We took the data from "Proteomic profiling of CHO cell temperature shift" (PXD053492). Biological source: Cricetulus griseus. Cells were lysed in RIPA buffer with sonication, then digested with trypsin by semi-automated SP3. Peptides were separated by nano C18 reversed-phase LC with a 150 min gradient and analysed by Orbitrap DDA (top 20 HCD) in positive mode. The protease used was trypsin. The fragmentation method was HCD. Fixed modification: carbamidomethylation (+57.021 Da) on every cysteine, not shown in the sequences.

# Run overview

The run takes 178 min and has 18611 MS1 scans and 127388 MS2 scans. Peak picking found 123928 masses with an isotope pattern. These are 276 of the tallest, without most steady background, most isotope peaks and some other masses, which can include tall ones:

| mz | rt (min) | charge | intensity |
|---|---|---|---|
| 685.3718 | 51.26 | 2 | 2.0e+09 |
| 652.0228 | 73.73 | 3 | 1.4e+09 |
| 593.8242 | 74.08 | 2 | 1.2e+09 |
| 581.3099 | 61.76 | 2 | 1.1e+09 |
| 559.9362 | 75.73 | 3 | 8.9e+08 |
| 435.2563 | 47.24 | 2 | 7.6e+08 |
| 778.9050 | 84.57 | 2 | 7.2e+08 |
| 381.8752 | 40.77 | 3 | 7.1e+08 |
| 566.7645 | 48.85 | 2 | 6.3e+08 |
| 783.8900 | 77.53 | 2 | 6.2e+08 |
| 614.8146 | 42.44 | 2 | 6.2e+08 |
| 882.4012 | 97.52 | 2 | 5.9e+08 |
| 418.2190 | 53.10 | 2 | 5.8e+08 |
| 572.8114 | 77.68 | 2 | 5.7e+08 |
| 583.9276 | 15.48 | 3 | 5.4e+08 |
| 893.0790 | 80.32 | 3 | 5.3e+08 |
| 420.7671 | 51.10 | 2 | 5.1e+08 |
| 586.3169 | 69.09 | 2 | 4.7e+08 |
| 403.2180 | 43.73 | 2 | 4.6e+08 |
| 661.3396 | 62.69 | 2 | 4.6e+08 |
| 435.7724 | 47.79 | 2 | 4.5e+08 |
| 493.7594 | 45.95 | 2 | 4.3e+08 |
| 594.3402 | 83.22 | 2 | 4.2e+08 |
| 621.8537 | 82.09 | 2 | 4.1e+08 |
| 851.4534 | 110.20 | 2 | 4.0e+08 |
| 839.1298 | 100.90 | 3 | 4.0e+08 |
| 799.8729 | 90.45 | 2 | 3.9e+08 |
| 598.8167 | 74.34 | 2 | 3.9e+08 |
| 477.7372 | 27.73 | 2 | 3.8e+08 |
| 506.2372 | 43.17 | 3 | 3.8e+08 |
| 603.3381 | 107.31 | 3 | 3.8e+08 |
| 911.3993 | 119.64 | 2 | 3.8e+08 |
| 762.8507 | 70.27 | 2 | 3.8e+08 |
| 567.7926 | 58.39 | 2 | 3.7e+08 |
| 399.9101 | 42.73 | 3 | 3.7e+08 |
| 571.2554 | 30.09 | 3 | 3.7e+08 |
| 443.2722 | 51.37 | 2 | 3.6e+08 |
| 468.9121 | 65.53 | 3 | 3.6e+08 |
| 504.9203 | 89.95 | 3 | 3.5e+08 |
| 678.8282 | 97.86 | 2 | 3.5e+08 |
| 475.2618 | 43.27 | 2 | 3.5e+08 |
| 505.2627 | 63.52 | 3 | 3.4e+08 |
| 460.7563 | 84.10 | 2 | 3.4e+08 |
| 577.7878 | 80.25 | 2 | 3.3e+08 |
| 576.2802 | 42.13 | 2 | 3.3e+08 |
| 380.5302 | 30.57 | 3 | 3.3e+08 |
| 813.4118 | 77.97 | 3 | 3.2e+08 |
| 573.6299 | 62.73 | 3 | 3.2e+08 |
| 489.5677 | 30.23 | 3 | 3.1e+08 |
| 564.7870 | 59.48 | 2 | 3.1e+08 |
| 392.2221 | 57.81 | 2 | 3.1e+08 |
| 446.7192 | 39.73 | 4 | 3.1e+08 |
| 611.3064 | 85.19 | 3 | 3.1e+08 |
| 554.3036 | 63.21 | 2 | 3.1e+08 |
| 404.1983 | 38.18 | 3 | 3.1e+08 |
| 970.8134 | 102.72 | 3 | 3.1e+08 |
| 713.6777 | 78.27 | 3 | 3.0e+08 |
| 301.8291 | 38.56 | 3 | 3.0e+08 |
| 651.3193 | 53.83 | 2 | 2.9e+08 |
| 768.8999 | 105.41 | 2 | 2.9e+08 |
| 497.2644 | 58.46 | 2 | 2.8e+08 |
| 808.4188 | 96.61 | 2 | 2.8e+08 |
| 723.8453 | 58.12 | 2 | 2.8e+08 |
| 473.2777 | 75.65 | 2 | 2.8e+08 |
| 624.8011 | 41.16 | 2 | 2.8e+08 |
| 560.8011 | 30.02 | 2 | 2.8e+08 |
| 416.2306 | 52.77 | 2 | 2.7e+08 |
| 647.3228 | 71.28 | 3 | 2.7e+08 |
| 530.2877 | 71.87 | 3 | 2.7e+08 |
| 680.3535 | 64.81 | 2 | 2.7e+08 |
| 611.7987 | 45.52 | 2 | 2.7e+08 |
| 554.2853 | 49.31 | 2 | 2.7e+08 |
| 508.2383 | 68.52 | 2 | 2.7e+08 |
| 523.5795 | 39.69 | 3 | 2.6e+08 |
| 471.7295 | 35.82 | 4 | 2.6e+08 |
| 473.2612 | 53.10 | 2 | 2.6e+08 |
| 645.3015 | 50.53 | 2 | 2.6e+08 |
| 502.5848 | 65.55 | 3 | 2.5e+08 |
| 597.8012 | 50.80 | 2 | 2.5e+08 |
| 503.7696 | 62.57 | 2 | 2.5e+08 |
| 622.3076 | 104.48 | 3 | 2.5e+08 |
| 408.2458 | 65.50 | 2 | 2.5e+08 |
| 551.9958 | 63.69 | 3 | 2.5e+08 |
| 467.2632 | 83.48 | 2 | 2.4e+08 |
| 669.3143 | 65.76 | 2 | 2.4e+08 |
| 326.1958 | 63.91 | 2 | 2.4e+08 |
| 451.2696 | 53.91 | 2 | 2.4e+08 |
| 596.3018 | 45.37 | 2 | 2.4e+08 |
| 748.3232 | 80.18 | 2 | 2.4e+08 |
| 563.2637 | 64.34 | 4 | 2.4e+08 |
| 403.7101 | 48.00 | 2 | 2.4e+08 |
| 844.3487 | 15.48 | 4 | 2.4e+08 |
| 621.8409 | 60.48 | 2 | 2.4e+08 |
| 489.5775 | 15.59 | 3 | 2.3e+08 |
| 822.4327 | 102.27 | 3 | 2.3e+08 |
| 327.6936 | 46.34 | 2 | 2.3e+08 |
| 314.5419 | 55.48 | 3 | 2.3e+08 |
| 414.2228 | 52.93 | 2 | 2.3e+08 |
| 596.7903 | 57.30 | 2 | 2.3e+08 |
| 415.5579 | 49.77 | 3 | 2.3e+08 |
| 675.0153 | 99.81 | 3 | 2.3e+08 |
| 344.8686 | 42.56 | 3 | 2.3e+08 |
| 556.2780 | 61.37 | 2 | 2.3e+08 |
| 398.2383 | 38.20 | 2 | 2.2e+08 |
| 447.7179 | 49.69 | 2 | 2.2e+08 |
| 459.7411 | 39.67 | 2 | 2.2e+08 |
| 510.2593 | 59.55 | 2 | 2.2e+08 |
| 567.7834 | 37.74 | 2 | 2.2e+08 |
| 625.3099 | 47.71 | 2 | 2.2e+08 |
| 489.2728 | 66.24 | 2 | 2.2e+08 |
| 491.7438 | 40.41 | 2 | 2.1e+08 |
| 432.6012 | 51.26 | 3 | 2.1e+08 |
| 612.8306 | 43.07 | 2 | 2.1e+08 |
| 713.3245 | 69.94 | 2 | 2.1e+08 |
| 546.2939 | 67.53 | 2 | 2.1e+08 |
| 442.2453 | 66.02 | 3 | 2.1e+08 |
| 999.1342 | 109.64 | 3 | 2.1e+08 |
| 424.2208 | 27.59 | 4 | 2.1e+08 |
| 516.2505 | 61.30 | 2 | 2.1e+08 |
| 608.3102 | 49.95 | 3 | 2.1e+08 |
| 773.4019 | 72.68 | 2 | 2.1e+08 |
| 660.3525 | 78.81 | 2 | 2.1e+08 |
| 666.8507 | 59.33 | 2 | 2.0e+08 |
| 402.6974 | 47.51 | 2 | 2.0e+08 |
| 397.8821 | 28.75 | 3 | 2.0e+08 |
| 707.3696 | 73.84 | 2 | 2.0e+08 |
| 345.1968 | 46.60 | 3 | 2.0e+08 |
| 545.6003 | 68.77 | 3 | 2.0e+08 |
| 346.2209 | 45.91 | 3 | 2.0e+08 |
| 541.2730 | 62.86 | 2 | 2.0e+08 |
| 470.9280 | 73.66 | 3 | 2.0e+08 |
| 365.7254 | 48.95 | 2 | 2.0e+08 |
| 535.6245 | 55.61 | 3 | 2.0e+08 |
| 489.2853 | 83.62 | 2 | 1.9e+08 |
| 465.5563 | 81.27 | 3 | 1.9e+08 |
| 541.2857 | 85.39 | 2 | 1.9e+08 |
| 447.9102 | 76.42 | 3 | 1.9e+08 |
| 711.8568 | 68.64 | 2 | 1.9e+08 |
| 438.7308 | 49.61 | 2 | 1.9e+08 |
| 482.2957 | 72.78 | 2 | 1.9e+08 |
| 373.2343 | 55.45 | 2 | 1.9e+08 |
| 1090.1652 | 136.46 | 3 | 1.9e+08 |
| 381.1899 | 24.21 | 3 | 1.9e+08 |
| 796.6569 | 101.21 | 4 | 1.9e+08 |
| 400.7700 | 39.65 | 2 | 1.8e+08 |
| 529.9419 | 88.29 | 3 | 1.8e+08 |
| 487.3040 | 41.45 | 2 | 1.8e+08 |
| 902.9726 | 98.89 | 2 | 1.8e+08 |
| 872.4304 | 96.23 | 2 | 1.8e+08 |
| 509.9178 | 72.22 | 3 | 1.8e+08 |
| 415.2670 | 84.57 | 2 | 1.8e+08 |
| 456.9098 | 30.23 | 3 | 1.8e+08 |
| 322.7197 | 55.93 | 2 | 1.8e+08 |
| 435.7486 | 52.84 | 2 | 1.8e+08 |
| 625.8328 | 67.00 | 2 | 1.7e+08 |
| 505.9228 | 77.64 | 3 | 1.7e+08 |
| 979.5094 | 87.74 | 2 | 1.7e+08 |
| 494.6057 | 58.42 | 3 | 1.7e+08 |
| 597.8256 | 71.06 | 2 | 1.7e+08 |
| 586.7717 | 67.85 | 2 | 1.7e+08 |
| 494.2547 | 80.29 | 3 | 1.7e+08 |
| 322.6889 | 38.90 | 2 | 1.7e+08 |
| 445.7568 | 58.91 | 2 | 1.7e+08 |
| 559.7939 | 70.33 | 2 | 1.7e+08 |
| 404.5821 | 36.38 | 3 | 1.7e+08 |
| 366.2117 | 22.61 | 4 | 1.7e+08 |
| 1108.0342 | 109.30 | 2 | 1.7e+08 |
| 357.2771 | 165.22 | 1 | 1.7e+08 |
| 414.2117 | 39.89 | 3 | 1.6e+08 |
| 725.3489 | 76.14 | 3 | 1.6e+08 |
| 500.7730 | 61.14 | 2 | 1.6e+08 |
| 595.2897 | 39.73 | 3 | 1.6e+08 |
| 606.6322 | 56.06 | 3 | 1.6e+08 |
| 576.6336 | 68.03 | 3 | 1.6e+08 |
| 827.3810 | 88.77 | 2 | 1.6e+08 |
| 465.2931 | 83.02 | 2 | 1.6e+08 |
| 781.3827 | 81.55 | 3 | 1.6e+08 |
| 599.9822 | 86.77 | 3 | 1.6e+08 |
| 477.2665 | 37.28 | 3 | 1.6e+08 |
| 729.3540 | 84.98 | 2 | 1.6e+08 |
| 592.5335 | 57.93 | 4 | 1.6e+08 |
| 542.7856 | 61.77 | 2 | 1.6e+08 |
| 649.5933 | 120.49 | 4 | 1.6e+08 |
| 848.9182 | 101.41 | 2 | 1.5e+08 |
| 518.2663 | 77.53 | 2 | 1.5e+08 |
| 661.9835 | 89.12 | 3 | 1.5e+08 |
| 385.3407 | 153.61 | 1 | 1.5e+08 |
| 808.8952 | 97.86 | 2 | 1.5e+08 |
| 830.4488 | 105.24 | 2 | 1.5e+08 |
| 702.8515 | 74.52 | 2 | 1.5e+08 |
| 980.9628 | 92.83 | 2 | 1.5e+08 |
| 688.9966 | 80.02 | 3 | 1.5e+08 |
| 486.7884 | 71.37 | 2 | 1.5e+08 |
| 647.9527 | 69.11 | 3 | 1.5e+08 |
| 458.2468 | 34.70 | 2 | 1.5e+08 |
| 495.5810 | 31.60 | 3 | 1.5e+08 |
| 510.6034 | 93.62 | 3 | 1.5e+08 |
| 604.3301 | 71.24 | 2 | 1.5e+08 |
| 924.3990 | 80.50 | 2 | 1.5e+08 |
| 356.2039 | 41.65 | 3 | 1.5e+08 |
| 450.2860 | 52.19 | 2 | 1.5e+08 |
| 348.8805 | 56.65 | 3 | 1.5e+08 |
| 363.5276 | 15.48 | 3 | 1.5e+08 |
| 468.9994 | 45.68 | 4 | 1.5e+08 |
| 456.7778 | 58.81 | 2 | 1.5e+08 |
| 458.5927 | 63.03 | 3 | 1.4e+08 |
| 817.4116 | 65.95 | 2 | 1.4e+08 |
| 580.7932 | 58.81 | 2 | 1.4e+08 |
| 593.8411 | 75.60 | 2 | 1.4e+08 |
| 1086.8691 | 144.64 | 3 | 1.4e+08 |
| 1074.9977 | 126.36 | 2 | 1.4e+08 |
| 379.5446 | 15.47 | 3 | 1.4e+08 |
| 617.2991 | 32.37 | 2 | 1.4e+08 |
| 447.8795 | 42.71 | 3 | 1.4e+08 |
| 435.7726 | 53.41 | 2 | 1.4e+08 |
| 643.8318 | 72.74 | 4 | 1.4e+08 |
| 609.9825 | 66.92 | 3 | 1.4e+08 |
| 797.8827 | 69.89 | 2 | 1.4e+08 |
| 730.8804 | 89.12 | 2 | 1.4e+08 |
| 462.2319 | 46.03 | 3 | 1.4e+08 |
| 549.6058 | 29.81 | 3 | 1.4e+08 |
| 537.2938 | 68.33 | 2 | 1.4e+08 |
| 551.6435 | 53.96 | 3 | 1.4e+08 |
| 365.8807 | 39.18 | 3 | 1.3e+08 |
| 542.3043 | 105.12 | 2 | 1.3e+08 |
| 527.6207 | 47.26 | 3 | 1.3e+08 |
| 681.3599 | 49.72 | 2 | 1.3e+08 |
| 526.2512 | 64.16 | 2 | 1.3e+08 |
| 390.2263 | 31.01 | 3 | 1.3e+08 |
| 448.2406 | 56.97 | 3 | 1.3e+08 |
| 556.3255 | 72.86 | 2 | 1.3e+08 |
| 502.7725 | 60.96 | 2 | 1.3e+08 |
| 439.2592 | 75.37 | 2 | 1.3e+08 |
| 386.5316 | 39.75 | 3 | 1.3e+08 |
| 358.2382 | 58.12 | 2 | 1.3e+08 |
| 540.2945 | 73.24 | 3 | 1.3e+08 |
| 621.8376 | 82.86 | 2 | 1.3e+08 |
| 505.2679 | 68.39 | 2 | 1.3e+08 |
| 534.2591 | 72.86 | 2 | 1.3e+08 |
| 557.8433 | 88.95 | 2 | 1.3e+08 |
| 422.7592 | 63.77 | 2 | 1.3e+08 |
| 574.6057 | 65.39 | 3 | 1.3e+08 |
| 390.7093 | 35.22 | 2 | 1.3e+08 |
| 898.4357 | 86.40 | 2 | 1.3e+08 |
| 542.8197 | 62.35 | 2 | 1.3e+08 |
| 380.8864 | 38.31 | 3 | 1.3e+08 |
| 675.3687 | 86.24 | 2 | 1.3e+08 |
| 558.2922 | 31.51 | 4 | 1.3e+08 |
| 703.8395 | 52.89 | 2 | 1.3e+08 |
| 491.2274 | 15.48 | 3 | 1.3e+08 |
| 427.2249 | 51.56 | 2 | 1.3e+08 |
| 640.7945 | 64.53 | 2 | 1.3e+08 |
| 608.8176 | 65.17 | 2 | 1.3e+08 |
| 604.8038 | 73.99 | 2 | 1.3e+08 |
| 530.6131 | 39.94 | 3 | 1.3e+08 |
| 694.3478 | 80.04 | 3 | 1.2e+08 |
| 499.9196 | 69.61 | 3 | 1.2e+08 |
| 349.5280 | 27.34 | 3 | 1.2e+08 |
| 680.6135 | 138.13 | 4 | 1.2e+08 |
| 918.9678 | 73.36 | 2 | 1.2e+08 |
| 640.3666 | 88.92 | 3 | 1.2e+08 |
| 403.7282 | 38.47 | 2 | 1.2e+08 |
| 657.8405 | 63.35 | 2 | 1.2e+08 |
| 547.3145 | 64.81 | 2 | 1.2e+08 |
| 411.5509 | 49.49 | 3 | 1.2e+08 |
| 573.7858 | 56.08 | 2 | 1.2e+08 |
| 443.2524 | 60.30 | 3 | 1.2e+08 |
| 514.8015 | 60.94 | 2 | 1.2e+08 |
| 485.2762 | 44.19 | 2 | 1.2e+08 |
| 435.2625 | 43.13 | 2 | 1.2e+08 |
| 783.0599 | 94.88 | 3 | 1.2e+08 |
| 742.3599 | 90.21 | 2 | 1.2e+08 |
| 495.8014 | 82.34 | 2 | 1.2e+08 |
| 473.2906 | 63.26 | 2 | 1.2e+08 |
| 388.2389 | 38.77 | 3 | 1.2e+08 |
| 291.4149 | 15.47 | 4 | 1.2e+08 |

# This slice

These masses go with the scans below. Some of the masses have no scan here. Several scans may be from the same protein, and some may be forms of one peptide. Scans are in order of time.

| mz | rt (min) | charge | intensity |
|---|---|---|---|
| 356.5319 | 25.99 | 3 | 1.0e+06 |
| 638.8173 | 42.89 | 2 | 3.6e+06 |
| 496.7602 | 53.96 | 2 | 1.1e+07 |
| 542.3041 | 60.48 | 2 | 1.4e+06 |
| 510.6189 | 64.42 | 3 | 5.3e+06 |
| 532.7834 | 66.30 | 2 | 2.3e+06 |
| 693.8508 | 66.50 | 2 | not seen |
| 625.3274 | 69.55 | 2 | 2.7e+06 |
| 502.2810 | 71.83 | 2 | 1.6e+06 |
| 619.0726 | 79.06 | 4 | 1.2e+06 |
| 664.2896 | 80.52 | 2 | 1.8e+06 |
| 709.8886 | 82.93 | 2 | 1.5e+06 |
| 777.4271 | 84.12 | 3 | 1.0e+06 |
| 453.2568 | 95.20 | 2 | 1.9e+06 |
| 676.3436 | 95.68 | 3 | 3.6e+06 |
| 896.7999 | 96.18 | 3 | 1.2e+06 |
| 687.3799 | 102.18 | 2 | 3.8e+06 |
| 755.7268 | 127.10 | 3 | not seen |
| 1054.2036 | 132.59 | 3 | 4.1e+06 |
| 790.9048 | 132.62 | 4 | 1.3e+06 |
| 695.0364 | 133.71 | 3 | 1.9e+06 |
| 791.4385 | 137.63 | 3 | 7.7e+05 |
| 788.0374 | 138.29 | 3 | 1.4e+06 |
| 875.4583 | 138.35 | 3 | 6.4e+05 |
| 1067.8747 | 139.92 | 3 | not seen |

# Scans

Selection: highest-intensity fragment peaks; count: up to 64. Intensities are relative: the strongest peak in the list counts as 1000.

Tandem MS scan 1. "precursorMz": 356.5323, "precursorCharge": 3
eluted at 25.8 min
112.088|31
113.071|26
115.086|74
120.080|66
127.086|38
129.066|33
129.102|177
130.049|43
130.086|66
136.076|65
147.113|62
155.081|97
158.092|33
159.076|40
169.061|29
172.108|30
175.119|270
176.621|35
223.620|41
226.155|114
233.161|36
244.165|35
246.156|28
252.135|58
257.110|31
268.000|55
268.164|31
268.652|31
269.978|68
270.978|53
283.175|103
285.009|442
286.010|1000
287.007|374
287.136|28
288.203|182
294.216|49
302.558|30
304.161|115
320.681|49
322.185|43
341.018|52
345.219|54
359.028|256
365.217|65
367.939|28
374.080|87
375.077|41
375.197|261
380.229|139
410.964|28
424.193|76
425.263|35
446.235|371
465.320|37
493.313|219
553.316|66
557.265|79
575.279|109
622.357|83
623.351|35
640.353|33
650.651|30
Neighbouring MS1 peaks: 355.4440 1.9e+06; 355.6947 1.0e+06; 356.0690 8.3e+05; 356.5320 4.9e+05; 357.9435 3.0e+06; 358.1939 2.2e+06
Candidate: KPGPLEAAER, 99%
Source protein: Phostensin (Ppp1r18, G3HQQ2)
Labelled peaks:
- imm. R-NH3, 112.088
- y1-NH3, 158.092
- y1, 175.119
- y4 2+, 223.620
- b2, 226.155
- int. PGP, 252.135
- int. GPL, 268.164
- b3, 283.175
- y2-NH3, 287.136
- y2, 304.161
- int. PGPL, 365.217
- y3, 375.197
- b4, 380.229
- y4, 446.235
- a5, 465.320
- b5, 493.313
- y5-H2O, 557.265
- y5, 575.279
- b6, 622.357

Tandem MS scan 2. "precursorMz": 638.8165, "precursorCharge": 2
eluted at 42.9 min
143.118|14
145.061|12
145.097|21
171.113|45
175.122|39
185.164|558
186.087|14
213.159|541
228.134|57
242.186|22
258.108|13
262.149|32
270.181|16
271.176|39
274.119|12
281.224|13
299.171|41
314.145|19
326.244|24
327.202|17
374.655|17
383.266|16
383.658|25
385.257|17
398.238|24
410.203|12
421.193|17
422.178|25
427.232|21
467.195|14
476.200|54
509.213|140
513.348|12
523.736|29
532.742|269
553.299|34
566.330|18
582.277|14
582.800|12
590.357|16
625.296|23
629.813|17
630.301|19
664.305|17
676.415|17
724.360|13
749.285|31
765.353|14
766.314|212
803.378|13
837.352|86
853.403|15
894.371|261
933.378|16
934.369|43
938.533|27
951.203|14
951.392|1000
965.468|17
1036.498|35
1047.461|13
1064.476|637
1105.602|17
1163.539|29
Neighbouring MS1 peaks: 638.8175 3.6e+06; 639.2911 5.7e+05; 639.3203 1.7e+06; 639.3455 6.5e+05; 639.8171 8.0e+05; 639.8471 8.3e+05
Candidate: LVIGGAQESCSR, 99%
Source protein: Phostensin (Ppp1r18, G3HQQ2)
Labelled peaks:
- int. IG-CO, 143.118
- int. IG, 171.113
- a2, 185.164
- int. GGA, 186.087
- b2, 213.159
- int. IGG, 228.134
- int. QE, 258.108
- y2, 262.149
- int. VIG, 270.181
- int. IGGA, 299.171
- int. GGAQ, 314.145
- b3, 326.244
- int. VIGG, 327.202
- y6-H2O 2+, 374.655
- b4, 383.266
- y6 2+, 383.658
- y3, 422.178
- y9-H2O 2+, 467.195
- y9 2+, 476.200
- y4, 509.213
- y10-H2O 2+, 523.736
- y10 2+, 532.742
- y11 2+, 582.277
- parent-H2O 2+, 629.813
- parent-NH3 2+, 630.301
- y6-NH3, 749.285
- y6, 766.314
- y7, 837.352
- y8, 894.371
- y9-H2O, 933.378
- y9-NH3, 934.369
- y9, 951.392
- y10, 1064.476
- y11, 1163.539

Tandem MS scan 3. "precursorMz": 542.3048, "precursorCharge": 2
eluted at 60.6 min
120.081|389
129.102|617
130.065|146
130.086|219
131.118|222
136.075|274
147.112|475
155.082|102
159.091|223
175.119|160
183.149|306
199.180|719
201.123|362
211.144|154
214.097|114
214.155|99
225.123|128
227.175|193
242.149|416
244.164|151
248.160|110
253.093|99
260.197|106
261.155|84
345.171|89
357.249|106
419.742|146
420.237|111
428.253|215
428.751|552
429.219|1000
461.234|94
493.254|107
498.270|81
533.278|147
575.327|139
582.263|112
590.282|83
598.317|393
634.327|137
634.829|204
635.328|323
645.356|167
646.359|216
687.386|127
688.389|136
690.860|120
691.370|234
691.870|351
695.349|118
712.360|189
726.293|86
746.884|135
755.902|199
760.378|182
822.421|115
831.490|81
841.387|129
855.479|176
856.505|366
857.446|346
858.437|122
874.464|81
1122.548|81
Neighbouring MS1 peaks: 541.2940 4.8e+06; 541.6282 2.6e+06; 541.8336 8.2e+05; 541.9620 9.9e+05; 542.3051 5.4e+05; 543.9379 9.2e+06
Candidate: LLPGLEAENK, 99%
Source protein: Dynein axonemal assembly factor 5 (Dnaaf5, A0A8C2M281)
Labelled peaks:
- y1-H2O, 129.102
- y1-NH3, 130.086
- y1, 147.112
- a2, 199.180
- b2, 227.175
- y2, 261.155
- y8 2+, 429.219
- y4, 461.234
- y5, 590.282
- y7, 760.378
- y8, 857.446

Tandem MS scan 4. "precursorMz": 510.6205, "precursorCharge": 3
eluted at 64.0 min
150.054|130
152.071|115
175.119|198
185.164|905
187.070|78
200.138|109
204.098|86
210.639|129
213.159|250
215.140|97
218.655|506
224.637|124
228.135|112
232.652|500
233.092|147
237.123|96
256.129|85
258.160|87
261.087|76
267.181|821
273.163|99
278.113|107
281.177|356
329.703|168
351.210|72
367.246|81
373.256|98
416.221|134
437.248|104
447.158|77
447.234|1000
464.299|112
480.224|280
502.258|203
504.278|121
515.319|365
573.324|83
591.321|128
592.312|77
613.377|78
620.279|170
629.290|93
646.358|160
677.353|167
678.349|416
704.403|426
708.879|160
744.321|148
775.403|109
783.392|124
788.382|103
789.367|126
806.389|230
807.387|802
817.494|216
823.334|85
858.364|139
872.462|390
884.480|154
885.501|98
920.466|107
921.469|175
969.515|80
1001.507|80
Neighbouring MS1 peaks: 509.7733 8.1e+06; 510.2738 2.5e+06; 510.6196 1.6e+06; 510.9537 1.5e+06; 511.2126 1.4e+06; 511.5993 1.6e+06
Candidate: LPRPPPPEMPASLK, 99%
Source protein: Solute carrier family 25 member 3 (Slc25a3, A0A8C2M651)
Labelled peaks:
- b3-H2O 2+, 175.119
- b4 2+, 232.652
- int. PAS, 256.129
- y5 2+, 258.160
- b5 2+, 281.177
- b6 2+, 329.703
- b3, 367.246
- b4, 464.299
- y5, 515.319
- b11 2+, 592.312
- y6, 646.358
- y13 2+, 708.879
- y7, 775.403
- y8, 872.462
- y9, 969.515

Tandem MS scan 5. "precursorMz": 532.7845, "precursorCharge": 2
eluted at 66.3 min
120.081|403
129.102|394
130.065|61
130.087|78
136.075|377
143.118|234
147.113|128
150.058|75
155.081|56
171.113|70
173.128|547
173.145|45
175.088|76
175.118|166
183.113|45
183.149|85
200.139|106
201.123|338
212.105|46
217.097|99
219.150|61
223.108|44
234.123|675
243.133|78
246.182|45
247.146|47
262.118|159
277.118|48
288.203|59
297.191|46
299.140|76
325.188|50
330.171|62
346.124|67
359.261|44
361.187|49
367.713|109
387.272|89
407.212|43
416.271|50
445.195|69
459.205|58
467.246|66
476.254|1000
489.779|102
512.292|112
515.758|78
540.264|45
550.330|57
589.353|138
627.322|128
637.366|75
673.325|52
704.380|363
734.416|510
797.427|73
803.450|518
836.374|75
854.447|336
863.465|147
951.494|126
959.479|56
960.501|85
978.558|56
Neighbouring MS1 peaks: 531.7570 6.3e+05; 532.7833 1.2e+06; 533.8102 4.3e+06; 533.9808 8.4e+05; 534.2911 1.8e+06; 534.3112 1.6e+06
Candidate: NFVDTEIVK, 99%
Source protein: Kinetochore-associated protein 1 isoform X4 (LOC100766053, A0A9J7FYE9)
Labelled peaks:
- imm. F, 120.081
- y1-H2O, 129.102
- y1-NH3, 130.087
- y1, 147.113
- a2, 234.123
- y2, 246.182
- b2, 262.118
- int. DTE, 346.124
- y3, 359.261
- b3, 361.187
- int. VDTE, 445.195
- int. DTEI, 459.205
- y8-NH3 2+, 467.246
- y5, 589.353
- y6, 704.380
- y7, 803.450

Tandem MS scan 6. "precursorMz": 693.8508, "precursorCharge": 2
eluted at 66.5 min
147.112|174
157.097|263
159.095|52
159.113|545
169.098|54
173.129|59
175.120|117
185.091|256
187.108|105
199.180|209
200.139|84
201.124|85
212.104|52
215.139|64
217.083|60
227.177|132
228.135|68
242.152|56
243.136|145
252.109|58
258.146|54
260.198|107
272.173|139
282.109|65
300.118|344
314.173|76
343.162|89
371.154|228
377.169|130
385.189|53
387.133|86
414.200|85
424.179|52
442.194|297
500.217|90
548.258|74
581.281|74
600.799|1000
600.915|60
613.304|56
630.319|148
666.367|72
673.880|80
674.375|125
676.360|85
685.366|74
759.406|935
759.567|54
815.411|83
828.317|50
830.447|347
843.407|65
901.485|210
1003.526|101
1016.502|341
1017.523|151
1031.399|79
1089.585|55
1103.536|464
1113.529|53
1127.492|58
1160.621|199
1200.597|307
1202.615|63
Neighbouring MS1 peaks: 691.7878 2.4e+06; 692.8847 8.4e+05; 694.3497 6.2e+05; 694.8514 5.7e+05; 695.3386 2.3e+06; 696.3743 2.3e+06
Candidate: SVPSDAAPCEILK, 99%
Source protein: Kinetochore-associated protein 1 isoform X4 (LOC100766053, A0A9J7FYE9)
Labelled peaks:
- y1, 147.112
- int. PS-CO, 157.097
- a2, 159.113
- b2-H2O, 169.098
- int. PS, 185.091
- b2, 187.108
- int. IL-CO, 199.180
- int. EI-CO, 215.139
- int. IL, 227.177
- int. EI, 243.136
- y2, 260.198
- int. PSD-H2O, 282.109
- int. PSD, 300.118
- int. PSDA, 371.154
- int. PCE, 387.133
- int. PSDAA, 442.194
- int. PCEI, 500.217
- y11 2+, 600.799
- int. PCEIL, 613.304
- y6, 759.406
- y7, 830.447
- y8, 901.485
- y9, 1016.502
- y10, 1103.536
- b11, 1127.492
- y11, 1200.597

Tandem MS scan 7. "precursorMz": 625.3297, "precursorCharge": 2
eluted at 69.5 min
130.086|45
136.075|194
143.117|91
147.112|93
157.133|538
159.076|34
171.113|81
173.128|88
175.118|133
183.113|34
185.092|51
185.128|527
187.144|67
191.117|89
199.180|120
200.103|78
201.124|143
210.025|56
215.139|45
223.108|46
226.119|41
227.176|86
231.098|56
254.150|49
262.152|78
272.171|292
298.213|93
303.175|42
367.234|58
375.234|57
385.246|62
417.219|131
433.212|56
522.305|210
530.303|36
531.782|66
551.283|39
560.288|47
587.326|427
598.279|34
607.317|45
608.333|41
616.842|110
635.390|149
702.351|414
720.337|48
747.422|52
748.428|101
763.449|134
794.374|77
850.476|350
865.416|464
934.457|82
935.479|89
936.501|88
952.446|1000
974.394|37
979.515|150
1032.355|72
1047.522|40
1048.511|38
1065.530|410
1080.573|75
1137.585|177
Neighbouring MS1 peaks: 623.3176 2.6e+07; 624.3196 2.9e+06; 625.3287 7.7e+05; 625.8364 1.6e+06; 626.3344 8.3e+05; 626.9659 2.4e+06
Candidate: ALLSYDGINQR, 99%
Source protein: Mammalian ependymin-related protein 1 (I79_001595, G3GV64)
Labelled peaks:
- imm. Y, 136.075
- int. GI-CO, 143.117
- a2, 157.133
- int. GI, 171.113
- int. LS-CO, 173.128
- y1, 175.118
- int. LS-H2O, 183.113
- b2, 185.128
- int. LL-CO, 199.180
- int. LS, 201.124
- int. LL, 227.176
- b3, 298.213
- y2, 303.175
- b4-H2O, 367.234
- b4, 385.246
- y3, 417.219
- y7 2+, 433.212
- y4, 530.303
- y5, 587.326
- y6, 702.351
- y7, 865.416
- y8, 952.446
- y9-H2O, 1047.522
- y9-NH3, 1048.511
- y9, 1065.530

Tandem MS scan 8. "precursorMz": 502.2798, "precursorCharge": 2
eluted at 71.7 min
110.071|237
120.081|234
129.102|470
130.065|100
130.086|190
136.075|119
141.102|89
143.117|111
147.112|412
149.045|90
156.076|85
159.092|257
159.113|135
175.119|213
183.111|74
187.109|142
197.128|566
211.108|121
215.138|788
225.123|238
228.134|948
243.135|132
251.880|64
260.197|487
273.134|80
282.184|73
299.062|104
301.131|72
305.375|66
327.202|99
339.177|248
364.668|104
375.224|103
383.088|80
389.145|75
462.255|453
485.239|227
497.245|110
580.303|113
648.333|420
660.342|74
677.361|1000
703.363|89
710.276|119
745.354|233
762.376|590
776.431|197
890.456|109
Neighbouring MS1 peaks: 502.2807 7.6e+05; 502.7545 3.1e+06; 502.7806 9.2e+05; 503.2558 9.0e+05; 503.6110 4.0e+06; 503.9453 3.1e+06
Candidate: LNVPEYLR, 98%
Source protein: Kinetochore-associated protein 1 isoform X4 (LOC100766053, A0A9J7FYE9)
Labelled peaks:
- imm. Y, 136.075
- y1, 175.119
- b2-NH3, 211.108
- b2, 228.134
- b3, 327.202
- y4, 580.303
- y5-NH3, 660.342
- y5, 677.361
- y6, 776.431
Likely interfering peptide: ELNWSDIK (2+, m/z 502.76): y1 147.112, b2 243.135, y2 260.197, y3 375.224, y4 462.255, y5 648.333, y6 762.376

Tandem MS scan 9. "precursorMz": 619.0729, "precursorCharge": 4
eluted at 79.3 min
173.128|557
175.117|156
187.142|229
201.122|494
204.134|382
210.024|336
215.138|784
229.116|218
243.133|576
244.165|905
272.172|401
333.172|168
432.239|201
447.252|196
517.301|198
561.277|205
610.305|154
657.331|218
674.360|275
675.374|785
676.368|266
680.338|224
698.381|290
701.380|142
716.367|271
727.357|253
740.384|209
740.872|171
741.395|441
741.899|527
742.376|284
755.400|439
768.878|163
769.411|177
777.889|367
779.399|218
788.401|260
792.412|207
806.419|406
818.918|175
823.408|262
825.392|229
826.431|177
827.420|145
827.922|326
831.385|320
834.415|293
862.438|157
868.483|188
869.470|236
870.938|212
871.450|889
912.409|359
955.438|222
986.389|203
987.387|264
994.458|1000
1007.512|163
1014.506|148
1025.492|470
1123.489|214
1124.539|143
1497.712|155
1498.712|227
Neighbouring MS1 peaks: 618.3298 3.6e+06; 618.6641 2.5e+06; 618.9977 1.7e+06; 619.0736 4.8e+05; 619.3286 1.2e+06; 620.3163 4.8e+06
Candidate: ERPDVETQKTELGALMGTTLQR, 90%
Source protein: Ubiquitin carboxyl-terminal hydrolase (Usp4, A0A8C2LTD4)
Labelled peaks:
- y1, 175.117
- y4, 517.301
- b11 2+, 657.331
- y6, 675.374
- b13 2+, 742.376
- b14-H2O 2+, 768.878
- b14 2+, 777.889
- y7-H2O, 788.401
- y7, 806.419
- b15 2+, 834.415
- b8, 955.438

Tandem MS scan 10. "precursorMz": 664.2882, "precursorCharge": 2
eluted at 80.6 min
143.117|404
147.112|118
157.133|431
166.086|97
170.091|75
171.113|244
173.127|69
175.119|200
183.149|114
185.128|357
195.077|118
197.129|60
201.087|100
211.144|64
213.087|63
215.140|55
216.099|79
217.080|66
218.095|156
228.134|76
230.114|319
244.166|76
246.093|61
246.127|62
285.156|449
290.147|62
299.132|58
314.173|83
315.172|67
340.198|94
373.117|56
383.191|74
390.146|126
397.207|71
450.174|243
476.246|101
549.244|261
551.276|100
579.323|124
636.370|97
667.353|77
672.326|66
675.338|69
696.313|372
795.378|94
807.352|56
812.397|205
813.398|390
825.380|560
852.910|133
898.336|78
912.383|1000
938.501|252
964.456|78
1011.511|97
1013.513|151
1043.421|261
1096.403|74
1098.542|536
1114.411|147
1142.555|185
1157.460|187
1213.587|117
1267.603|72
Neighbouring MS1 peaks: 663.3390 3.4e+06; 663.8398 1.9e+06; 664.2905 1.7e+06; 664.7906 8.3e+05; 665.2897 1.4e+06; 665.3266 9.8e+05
Candidate: GLNMSEFVCDR, 99%
Source protein: Ubiquitin carboxyl-terminal hydrolase (Usp4, A0A8C2LTD4)
Labelled peaks:
- a2, 143.117
- b2, 171.113
- y1, 175.119
- b3, 285.156
- y2, 290.147
- y3, 450.174
- y4, 549.244
- y5, 696.313
- y6-H2O, 807.352
- y7, 912.383
- y8, 1043.421
- y9, 1157.460

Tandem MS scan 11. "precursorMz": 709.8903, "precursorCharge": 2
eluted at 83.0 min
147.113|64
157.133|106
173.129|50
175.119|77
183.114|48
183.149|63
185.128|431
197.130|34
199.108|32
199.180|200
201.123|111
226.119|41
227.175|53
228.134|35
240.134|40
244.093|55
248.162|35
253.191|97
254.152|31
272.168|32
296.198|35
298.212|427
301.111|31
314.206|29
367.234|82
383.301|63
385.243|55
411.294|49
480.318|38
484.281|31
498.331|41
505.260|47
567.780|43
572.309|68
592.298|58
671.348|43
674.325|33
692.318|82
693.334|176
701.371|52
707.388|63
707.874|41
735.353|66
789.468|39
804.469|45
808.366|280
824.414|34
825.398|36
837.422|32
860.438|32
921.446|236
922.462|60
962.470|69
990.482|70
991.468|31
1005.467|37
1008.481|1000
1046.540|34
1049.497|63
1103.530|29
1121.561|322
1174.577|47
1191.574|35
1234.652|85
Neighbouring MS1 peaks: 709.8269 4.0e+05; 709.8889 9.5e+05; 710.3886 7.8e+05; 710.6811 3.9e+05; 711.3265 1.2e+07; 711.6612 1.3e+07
Candidate: LALISLDTSEQTK, 99%
Source protein: Kinetochore-associated protein 1 isoform X4 (LOC100766053, A0A9J7FYE9)
Labelled peaks:
- y1, 147.113
- a2, 157.133
- int. IS-CO, 173.129
- int. IS-H2O, 183.114
- b2, 185.128
- int. LI-CO, 199.180
- int. IS, 201.123
- int. LI, 227.175
- y2, 248.162
- int. LIS-H2O, 296.198
- b3, 298.212
- int. LIS, 314.206
- a4, 383.301
- int. ALIS, 385.243
- b4, 411.294
- b5-H2O, 480.318
- b5, 498.331
- y4, 505.260
- y5, 592.298
- y6, 693.334
- parent-NH3 2+, 701.371
- y7, 808.366
- y8, 921.446
- y9-H2O, 990.482
- y9-NH3, 991.468
- y9, 1008.481
- y10, 1121.561
- y11, 1234.652

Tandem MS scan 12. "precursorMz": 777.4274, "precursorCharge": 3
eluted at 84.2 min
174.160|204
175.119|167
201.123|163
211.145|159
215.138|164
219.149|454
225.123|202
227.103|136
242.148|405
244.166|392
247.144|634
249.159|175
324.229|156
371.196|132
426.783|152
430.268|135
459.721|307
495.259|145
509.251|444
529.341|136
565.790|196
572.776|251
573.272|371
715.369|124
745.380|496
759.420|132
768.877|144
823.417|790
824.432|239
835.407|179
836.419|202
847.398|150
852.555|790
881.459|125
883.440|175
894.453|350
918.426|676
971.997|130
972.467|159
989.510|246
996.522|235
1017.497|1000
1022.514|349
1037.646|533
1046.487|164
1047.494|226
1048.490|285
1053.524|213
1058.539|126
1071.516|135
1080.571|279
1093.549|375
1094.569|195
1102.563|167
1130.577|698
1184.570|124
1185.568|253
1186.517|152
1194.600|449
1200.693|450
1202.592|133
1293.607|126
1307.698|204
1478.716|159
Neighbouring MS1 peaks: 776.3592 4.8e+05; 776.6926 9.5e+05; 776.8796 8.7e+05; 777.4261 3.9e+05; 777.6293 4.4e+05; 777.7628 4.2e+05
Candidate: SRPSSTSSGAVLYGQPLLVSVPK, 90%
Source protein: Ubiquitin carboxyl-terminal hydrolase (Usp4, A0A8C2LTD4)
Labelled peaks:
- y2, 244.166
- int. PLL, 324.229
- y8 2+, 426.783
- y4, 430.268
- b10 2+, 459.721
- b11 2+, 509.251
- y5, 529.341
- b12 2+, 565.790
- b17-NH3 2+, 836.419
- b9, 847.398
- y8, 852.555
- b10, 918.426
- b11, 1017.497
- y10, 1037.646
- b12, 1130.577
- y11, 1200.693
- b15, 1478.716

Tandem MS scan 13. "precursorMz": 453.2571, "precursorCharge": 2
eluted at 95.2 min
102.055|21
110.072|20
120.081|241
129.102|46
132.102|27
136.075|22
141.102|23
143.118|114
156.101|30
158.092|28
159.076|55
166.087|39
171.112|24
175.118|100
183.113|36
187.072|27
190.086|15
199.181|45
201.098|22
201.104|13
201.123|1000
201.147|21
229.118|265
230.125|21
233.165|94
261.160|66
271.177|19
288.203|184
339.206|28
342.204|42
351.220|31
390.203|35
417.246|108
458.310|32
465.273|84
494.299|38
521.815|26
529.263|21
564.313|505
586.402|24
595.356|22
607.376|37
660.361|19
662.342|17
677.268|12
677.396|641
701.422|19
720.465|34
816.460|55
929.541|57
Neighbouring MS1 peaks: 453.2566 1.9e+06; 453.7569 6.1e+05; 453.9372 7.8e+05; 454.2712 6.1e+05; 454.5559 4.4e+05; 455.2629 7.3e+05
Candidate: DIIFELR, 95%
Source protein: Engulfment and cell motility 2 (Elmo2, A0A8C2LIT4)
Labelled peaks:
- imm. E, 102.055
- imm. F, 120.081
- y1-NH3, 158.092
- y1, 175.118
- a2, 201.123
- b2, 229.118
- int. IF-CO, 233.165
- int. IF, 261.160
- y2-NH3, 271.177
- y2, 288.203
- y5 2+, 339.206
- b3, 342.204
- int. IFE, 390.203
- y3, 417.246
- y4, 564.313
- y5, 677.396
Likely interfering peptide: GLFIIDDKGILR (3+, m/z 453.94): b2 171.112, y4 458.310, y5 586.402, y7 816.460, y8 929.541

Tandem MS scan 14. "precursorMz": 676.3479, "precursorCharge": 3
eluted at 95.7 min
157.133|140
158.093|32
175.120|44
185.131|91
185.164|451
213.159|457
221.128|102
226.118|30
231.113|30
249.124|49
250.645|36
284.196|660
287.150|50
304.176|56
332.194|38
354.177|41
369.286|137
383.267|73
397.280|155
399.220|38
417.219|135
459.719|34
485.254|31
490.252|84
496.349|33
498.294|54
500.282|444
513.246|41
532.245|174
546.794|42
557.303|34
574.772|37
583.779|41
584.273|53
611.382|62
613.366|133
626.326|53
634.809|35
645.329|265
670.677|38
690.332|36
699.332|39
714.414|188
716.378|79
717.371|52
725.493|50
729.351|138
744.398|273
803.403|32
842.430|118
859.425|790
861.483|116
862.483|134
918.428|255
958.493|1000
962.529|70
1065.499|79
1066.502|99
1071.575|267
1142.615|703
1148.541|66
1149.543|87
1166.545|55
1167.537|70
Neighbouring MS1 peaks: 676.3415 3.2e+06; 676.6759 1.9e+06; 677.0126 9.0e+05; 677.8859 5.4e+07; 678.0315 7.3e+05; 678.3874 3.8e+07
Candidate: FRPSLDSDFTFTLPAGQK, 99%
Source protein: Transmembrane emp24 domain-containing protein 5 (Tmed5, G3HED4)
Labelled peaks:
- int. PAG, 226.118
- y5 2+, 250.645
- b2-NH3, 287.150
- b2, 304.176
- y3, 332.194
- int. PAGQ, 354.177
- b8 2+, 459.719
- y5, 500.282
- y10-NH3 2+, 546.794
- b10-H2O 2+, 574.772
- b10 2+, 583.779
- y6, 613.366
- y7, 714.414
- b6, 716.378
- b7, 803.403
- y8, 861.483
- b8, 918.428
- y9, 962.529
- b9, 1065.499
- b9 isotope, 1066.502
- b10-H2O, 1148.541
- b10-H2O isotope, 1149.543
- b10, 1166.545

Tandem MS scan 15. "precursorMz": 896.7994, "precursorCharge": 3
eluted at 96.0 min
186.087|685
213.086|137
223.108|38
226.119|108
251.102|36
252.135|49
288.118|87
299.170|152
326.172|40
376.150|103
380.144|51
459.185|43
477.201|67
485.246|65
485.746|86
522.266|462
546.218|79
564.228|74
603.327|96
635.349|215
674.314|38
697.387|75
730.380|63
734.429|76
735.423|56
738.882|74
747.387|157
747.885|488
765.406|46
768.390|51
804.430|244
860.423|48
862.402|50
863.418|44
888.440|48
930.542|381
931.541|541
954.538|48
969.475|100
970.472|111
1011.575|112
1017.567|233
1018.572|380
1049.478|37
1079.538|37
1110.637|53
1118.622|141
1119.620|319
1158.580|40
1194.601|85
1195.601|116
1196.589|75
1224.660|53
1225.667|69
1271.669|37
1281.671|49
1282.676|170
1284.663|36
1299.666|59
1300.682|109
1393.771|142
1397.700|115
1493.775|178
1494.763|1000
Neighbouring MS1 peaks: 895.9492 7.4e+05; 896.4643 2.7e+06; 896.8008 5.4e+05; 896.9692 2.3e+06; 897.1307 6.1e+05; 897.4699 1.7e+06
Candidate: not identified

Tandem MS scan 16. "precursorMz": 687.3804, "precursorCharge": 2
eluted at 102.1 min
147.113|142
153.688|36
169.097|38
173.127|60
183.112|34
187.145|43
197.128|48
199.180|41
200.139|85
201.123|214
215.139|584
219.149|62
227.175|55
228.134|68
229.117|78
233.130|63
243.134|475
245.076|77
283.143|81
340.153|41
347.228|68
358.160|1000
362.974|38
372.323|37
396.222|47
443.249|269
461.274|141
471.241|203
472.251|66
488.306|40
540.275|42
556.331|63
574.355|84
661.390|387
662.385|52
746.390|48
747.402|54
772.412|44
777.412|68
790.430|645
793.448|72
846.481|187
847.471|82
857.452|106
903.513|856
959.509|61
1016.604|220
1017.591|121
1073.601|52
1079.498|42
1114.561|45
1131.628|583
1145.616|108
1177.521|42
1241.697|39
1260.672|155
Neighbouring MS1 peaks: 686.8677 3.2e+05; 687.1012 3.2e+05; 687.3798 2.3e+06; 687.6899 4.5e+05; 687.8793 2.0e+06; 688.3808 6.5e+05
Candidate: LEDILESINSIK, 99%
Source protein: Transmembrane emp24 domain-containing protein 5 (Tmed5, G3HED4)
Labelled peaks:
- y1, 147.113
- int. SI-CO, 173.127
- int. SI-H2O, 183.112
- int. IL-CO, 199.180
- int. IN-CO, 200.139
- int. SI, 201.123
- a2, 215.139
- int. IL, 227.175
- int. IN, 228.134
- int. DI, 229.117
- b2, 243.134
- int. ED, 245.076
- b3-H2O, 340.153
- y3, 347.228
- b3, 358.160
- a4, 443.249
- y4, 461.274
- b4, 471.241
- y5, 574.355
- y6, 661.390
- y7, 790.430
- y8, 903.513
- y9, 1016.604
- b10, 1114.561
- y10, 1131.628
- y11, 1260.672

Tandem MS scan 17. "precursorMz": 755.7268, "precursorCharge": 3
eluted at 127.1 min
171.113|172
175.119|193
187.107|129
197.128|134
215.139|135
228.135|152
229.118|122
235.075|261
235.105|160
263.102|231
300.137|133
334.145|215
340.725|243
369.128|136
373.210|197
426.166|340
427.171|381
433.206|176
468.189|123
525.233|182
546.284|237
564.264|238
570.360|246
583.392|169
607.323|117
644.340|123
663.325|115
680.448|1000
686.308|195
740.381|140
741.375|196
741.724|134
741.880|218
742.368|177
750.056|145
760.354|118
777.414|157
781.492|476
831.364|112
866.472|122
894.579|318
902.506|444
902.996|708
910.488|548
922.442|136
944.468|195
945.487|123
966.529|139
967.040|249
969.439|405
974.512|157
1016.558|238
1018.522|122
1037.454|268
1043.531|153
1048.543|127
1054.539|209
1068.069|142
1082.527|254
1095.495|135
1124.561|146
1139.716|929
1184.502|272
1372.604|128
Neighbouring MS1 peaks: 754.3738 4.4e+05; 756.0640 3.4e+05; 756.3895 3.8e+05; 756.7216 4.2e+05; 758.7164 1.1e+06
Candidate: unidentified

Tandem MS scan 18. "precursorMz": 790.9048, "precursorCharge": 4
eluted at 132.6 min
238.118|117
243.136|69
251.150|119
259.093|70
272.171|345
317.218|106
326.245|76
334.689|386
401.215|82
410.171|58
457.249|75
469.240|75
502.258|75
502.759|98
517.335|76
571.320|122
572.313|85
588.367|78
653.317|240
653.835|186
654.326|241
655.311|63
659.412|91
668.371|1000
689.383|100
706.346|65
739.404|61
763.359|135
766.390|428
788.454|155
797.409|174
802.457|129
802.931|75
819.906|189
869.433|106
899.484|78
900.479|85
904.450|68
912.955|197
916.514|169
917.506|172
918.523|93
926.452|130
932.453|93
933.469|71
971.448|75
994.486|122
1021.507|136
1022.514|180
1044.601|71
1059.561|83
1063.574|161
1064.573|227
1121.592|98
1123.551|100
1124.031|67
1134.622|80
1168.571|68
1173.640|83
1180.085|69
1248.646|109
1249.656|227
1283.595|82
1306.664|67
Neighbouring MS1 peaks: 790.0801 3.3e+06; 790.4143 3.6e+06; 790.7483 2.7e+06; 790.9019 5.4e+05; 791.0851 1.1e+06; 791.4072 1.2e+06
Candidate: IVLFDTLLEEYSVLNKDNQEEPGLEPR, 99%
Source protein: CAAX prenyl protease (Zmpste24, G3HCM4)
Labelled peaks:
- int. LE, 243.136
- int. EE, 259.093
- y2, 272.171
- b3, 326.245
- y6 2+, 334.689
- y3, 401.215
- y5, 571.320
- y6, 668.371
- b6, 689.383
- y12 2+, 706.346
- y13 2+, 763.359
- y7, 797.409
- b7, 802.457
- y14 2+, 819.906
- y15 2+, 869.433
- y16-NH3 2+, 904.450
- y16 2+, 912.955
- y8, 926.452
- y17 2+, 994.486
- b9, 1044.601
- y19 2+, 1123.551
- y10, 1168.571
- b10, 1173.640
- y20 2+, 1180.085
- y11, 1283.595
Likely interfering peptide: HLVMGDIPSAVNAFQEAASLLGK (3+, m/z 790.08): b2 251.150, y3 317.218, y5 517.335, y6 588.367, y7 659.412, b7 766.390, y8 788.454, y9 916.514, b10 1021.507, y10 1063.574

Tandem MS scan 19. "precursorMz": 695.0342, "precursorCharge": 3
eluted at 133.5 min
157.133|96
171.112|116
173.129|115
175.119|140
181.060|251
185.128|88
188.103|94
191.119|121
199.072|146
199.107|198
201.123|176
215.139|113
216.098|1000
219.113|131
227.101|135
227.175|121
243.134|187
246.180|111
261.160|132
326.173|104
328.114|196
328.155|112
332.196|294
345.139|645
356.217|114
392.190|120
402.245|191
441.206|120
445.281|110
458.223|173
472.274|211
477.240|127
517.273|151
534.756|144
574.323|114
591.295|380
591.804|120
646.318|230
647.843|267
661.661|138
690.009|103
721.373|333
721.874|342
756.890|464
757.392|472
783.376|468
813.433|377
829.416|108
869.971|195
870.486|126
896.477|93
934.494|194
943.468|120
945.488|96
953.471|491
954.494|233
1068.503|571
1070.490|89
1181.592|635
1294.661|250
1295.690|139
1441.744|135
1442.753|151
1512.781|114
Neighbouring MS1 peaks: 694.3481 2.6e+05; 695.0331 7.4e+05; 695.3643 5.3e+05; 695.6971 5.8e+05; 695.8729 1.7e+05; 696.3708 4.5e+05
Candidate: SQELLAFILDGLHEDLNR, 95%
Source protein: Ubiquitin carboxyl-terminal hydrolase (Usp4, A0A8C2LTD4)
Labelled peaks:
- int. LA-CO, 157.133
- int. GL, 171.112
- y1, 175.119
- int. LA, 185.128
- a2, 188.103
- int. AF-CO, 191.119
- b2-NH3, 199.072
- int. EL-CO, 215.139
- b2, 216.098
- int. AF, 219.113
- int. LL, 227.175
- int. EL, 243.134
- int. FI, 261.160
- b3-NH3, 328.114
- int. LAF, 332.196
- b3, 345.139
- int. ELL, 356.217
- y6 2+, 392.190
- y3, 402.245
- int. LLAF, 445.281
- b4, 458.223
- y8 2+, 477.240
- y4, 517.273
- y9 2+, 534.756
- y10 2+, 591.295
- y5, 646.318
- y11 2+, 647.843
- y12 2+, 721.373
- y12 2+ isotope, 721.874
- y13 2+, 756.890
- y13 2+ isotope, 757.392
- y6, 783.376
- y14 2+, 813.433
- y15 2+, 869.971
- y16 2+, 934.494
- y8, 953.471
- y9, 1068.503
- y10, 1181.592
- y11, 1294.661
- y12, 1441.744
- y12 isotope, 1442.753
- y13, 1512.781

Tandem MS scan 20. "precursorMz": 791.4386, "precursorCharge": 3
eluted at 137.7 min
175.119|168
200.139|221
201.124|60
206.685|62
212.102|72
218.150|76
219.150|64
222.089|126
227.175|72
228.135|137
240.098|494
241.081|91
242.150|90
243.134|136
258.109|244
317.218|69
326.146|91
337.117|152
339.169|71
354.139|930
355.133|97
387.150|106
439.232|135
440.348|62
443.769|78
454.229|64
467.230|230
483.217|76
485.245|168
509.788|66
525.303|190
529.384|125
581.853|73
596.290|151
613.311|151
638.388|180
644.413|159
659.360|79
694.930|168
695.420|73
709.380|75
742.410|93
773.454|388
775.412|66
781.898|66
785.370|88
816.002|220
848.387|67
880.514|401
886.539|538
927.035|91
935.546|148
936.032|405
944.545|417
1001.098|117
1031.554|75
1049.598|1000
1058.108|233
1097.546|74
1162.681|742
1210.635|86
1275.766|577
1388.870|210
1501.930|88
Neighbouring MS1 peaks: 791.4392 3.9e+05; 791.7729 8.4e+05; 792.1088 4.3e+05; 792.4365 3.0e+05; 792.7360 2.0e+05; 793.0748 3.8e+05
Candidate: EQNLQEELLLLYIEDLLKR, 99%
Source protein: Kinetochore-associated protein 1 isoform X4 (LOC100766053, A0A9J7FYE9)
Labelled peaks:
- y1, 175.119
- y3-NH3 2+, 200.139
- int. LL, 227.175
- int. NL, 228.135
- b2-H2O, 240.098
- b2-NH3, 241.081
- int. LQ, 242.150
- int. EL, 243.134
- b2, 258.109
- b3-H2O, 354.139
- int. QEE, 387.150
- y7 2+, 443.769
- b4-H2O, 467.230
- y8 2+, 525.303
- y4, 529.384
- y9 2+, 581.853
- y10 2+, 638.388
- y5, 644.413
- y11 2+, 694.930
- y6, 773.454
- y13 2+, 816.002
- y14 2+, 880.514
- y7, 886.539
- y15-H2O 2+, 935.546
- y15-NH3 2+, 936.032
- y15 2+, 944.545
- y16 2+, 1001.098
- y8, 1049.598
- y17 2+, 1058.108
- b9, 1097.546
- y9, 1162.681
- b10, 1210.635
- y10, 1275.766
- y11, 1388.870
- y12, 1501.930

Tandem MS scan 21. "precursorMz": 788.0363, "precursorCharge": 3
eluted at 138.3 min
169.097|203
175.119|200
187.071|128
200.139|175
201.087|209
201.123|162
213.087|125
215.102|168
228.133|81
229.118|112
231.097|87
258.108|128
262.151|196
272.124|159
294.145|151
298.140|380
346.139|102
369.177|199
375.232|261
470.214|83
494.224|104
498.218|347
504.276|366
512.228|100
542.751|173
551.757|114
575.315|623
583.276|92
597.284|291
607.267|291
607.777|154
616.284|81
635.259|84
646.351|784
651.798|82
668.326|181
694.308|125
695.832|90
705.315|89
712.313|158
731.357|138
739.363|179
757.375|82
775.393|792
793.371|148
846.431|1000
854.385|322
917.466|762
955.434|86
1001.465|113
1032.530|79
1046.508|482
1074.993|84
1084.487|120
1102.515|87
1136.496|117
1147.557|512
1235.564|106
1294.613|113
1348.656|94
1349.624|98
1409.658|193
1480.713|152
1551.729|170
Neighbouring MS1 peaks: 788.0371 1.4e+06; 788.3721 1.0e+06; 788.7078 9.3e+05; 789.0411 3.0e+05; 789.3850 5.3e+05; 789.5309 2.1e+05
Candidate: [Acetyl]-ATPAEAEVAADFTEAAEAAELSR, 99%
Source protein: Dynein axonemal assembly factor 5 (Dnaaf5, A0A8C2M281)
Labelled peaks:
- int. PA, 169.097
- y1, 175.119
- int. AD, 187.071
- int. AE, 201.087
- int. LS, 201.123
- int. TE-H2O, 213.087
- b2, 215.102
- int. EV, 229.118
- int. TE, 231.097
- int. AAD, 258.108
- y2, 262.151
- int. AEA, 272.124
- b3-H2O, 294.145
- int. PAE, 298.140
- int. PAEA, 369.177
- y3, 375.232
- b5-H2O, 494.224
- int. PAEAE, 498.218
- y4, 504.276
- y5, 575.315
- b6, 583.276
- int. PAEAEV, 597.284
- y6, 646.351
- b7-H2O, 694.308
- b7, 712.313
- y7-H2O, 757.375
- y7, 775.393
- b8-H2O, 793.371
- y8, 846.431
- y9, 917.466
- y10, 1046.508
- y11, 1147.557
- y12, 1294.613
- y13, 1409.658
- y15, 1551.729

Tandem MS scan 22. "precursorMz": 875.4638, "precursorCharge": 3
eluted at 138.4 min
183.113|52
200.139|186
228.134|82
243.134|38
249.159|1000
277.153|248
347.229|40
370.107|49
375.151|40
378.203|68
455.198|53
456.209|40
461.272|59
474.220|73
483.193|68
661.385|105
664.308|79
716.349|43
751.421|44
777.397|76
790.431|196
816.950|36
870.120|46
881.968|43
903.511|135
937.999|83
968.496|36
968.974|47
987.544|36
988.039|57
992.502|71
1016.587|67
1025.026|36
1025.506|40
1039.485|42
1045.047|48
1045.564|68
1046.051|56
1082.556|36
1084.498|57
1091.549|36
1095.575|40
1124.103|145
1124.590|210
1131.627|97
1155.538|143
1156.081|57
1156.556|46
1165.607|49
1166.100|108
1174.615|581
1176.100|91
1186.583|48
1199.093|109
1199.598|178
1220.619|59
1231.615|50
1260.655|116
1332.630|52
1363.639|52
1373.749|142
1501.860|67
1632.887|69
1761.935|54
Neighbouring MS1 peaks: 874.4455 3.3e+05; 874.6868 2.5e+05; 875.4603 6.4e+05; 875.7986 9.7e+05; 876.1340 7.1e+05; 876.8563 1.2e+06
Compared with scan 16, this peptide measures about 1250.62 Da heavier. The peaks in common include scan 16's y3, y4, y6, y7, y8, y9, y10 and y11.
Candidate: YITGTDVLEMKLEDILESINSIK, 99%
Source protein: Transmembrane emp24 domain-containing protein 5 (Tmed5, G3HED4)
Labelled peaks:
- int. IN-CO, 200.139
- int. IN, 228.134
- int. LE, 243.134
- a2, 249.159
- b2, 277.153
- y3, 347.229
- int. TGTD, 375.151
- b3, 378.203
- y4, 461.272
- y6, 661.385
- y13 2+, 751.421
- y7, 790.431
- y14 2+, 816.950
- y8, 903.511
- y16 2+, 937.999
- y17 2+, 987.544
- y17 2+ isotope, 988.039
- b9, 992.502
- y9, 1016.587
- y18 2+, 1045.047
- b19 2+, 1082.556
- y19 2+, 1095.575
- y20 2+, 1124.103
- y10, 1131.627
- y21-H2O 2+, 1165.607
- y21-NH3 2+, 1166.100
- y21 2+, 1174.615
- y11, 1260.655
- y12, 1373.749
- y13, 1501.860
- y14, 1632.887
- y15, 1761.935

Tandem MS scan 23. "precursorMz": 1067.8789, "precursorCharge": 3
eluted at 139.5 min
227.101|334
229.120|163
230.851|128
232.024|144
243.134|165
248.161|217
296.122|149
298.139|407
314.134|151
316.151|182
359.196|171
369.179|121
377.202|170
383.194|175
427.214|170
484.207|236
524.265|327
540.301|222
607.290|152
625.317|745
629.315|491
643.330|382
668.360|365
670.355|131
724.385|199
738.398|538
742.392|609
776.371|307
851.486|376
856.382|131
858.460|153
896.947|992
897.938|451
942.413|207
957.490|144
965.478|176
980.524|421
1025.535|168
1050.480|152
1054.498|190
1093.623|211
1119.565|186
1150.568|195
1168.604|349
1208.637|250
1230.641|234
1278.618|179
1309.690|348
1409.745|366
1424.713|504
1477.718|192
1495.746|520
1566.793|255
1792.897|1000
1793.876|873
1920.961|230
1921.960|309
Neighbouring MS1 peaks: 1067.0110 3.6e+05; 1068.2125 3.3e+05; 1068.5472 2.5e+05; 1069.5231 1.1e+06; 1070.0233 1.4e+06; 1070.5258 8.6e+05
Candidate: VTDLAELPSEILGAPEAADTDLEILTFETK, 99%
Source protein: 60S ribosomal protein L6 (I79_004246, G3H278)
Labelled peaks:
- int. PE, 227.101
- int. DL, 229.120
- int. EL, 243.134
- y2, 248.161
- int. PSE-H2O, 296.122
- b3-H2O, 298.139
- int. PSE, 314.134
- b3, 316.151
- y3-H2O, 359.196
- int. APEA, 369.179
- y3, 377.202
- int. PEAAD, 484.207
- y4, 524.265
- int. PSEIL, 540.301
- y5, 625.317
- b6, 629.315
- b7-H2O, 724.385
- y6, 738.398
- b7, 742.392
- y7, 851.486
- y16 2+, 896.947
- y8, 980.524
- y9, 1093.623
- b11, 1168.604
- y10, 1208.637
- y23 2+, 1230.641
- y11, 1309.690
- b14, 1409.745
- y12, 1424.713
- y13-H2O, 1477.718
- y13, 1495.746
- y14, 1566.793
- y16, 1792.897
- y18, 1920.961
- y18 isotope, 1921.960

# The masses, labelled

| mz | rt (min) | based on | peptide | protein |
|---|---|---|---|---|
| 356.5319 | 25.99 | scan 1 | KPGPLEAAER | Ppp1r18 |
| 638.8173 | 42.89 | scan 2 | LVIGGAQESCSR | Ppp1r18 |
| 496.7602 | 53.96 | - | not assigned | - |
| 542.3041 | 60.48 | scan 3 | LLPGLEAENK | Dnaaf5 |
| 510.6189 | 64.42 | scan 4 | LPRPPPPEMPASLK | Slc25a3 |
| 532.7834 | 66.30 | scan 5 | NFVDTEIVK | Kinetochore-associated protein 1 isoform X4 (A0A9J7FYE9) |
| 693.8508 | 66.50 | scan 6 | SVPSDAAPCEILK | Kinetochore-associated protein 1 isoform X4 (A0A9J7FYE9) |
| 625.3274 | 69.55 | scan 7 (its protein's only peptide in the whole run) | ALLSYDGINQR | Mammalian ependymin-related protein 1 (G3GV64) (rests on one peptide) |
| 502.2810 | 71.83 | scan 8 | LNVPEYLR | Kinetochore-associated protein 1 isoform X4 (A0A9J7FYE9) |
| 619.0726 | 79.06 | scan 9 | ERPDVETQKTELGALMGTTLQR | Usp4 |
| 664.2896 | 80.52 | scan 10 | GLNMSEFVCDR | Usp4 |
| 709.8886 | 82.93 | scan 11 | LALISLDTSEQTK | Kinetochore-associated protein 1 isoform X4 (A0A9J7FYE9) |
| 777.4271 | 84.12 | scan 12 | SRPSSTSSGAVLYGQPLLVSVPK | Usp4 |
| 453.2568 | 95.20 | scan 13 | DIIFELR | Elmo2 |
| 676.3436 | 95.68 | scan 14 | FRPSLDSDFTFTLPAGQK | Tmed5 |
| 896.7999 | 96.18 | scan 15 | not assigned | - |
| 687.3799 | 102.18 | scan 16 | LEDILESINSIK | Tmed5 |
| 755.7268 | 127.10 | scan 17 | not assigned | - |
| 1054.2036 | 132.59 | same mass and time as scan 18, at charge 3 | IVLFDTLLEEYSVLNKDNQEEPGLEPR | Zmpste24 |
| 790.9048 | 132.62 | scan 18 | IVLFDTLLEEYSVLNKDNQEEPGLEPR | Zmpste24 |
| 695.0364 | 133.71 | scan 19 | SQELLAFILDGLHEDLNR | Usp4 |
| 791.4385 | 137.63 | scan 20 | EQNLQEELLLLYIEDLLKR | Kinetochore-associated protein 1 isoform X4 (A0A9J7FYE9) |
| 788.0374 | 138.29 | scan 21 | [Acetyl]-ATPAEAEVAADFTEAAEAAELSR | Dnaaf5 |
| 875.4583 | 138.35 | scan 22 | YITGTDVLEMKLEDILESINSIK | Tmed5 |
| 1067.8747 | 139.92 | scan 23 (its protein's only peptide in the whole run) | VTDLAELPSEILGAPEAADTDLEILTFETK | 60S ribosomal protein L6 (G3H278) (rests on one peptide) |

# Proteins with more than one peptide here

- Scans 1 and 2: 2 peptides of Phostensin (Ppp1r18, G3HQQ2). These scans cover residues 112-121 and 153-164 of its 611 residues.
- Scans 3 and 21: 2 peptides of Dynein axonemal assembly factor 5 (Dnaaf5, A0A8C2M281). These scans cover residues 2-24 and 29-38 of its 851 residues.
- Scans 5, 6, 8, 11 and 20: 5 peptides of Kinetochore-associated protein 1 isoform X4 (LOC100766053, A0A9J7FYE9). These scans cover residues 246-254, 438-450, 747-765, 1756-1763 and 2210-2222 of its 2229 residues.
- Scans 9, 10, 12 and 19: 4 peptides of Ubiquitin carboxyl-terminal hydrolase (Usp4, A0A8C2LTD4). These scans cover residues 9-30, 394-411, 589-611 and 847-857 of its 963 residues.
- Scans 14, 16 and 22: 3 peptides of Transmembrane emp24 domain-containing protein 5 (Tmed5, G3HED4). These scans cover residues 29-46 and 143-165 of its 230 residues.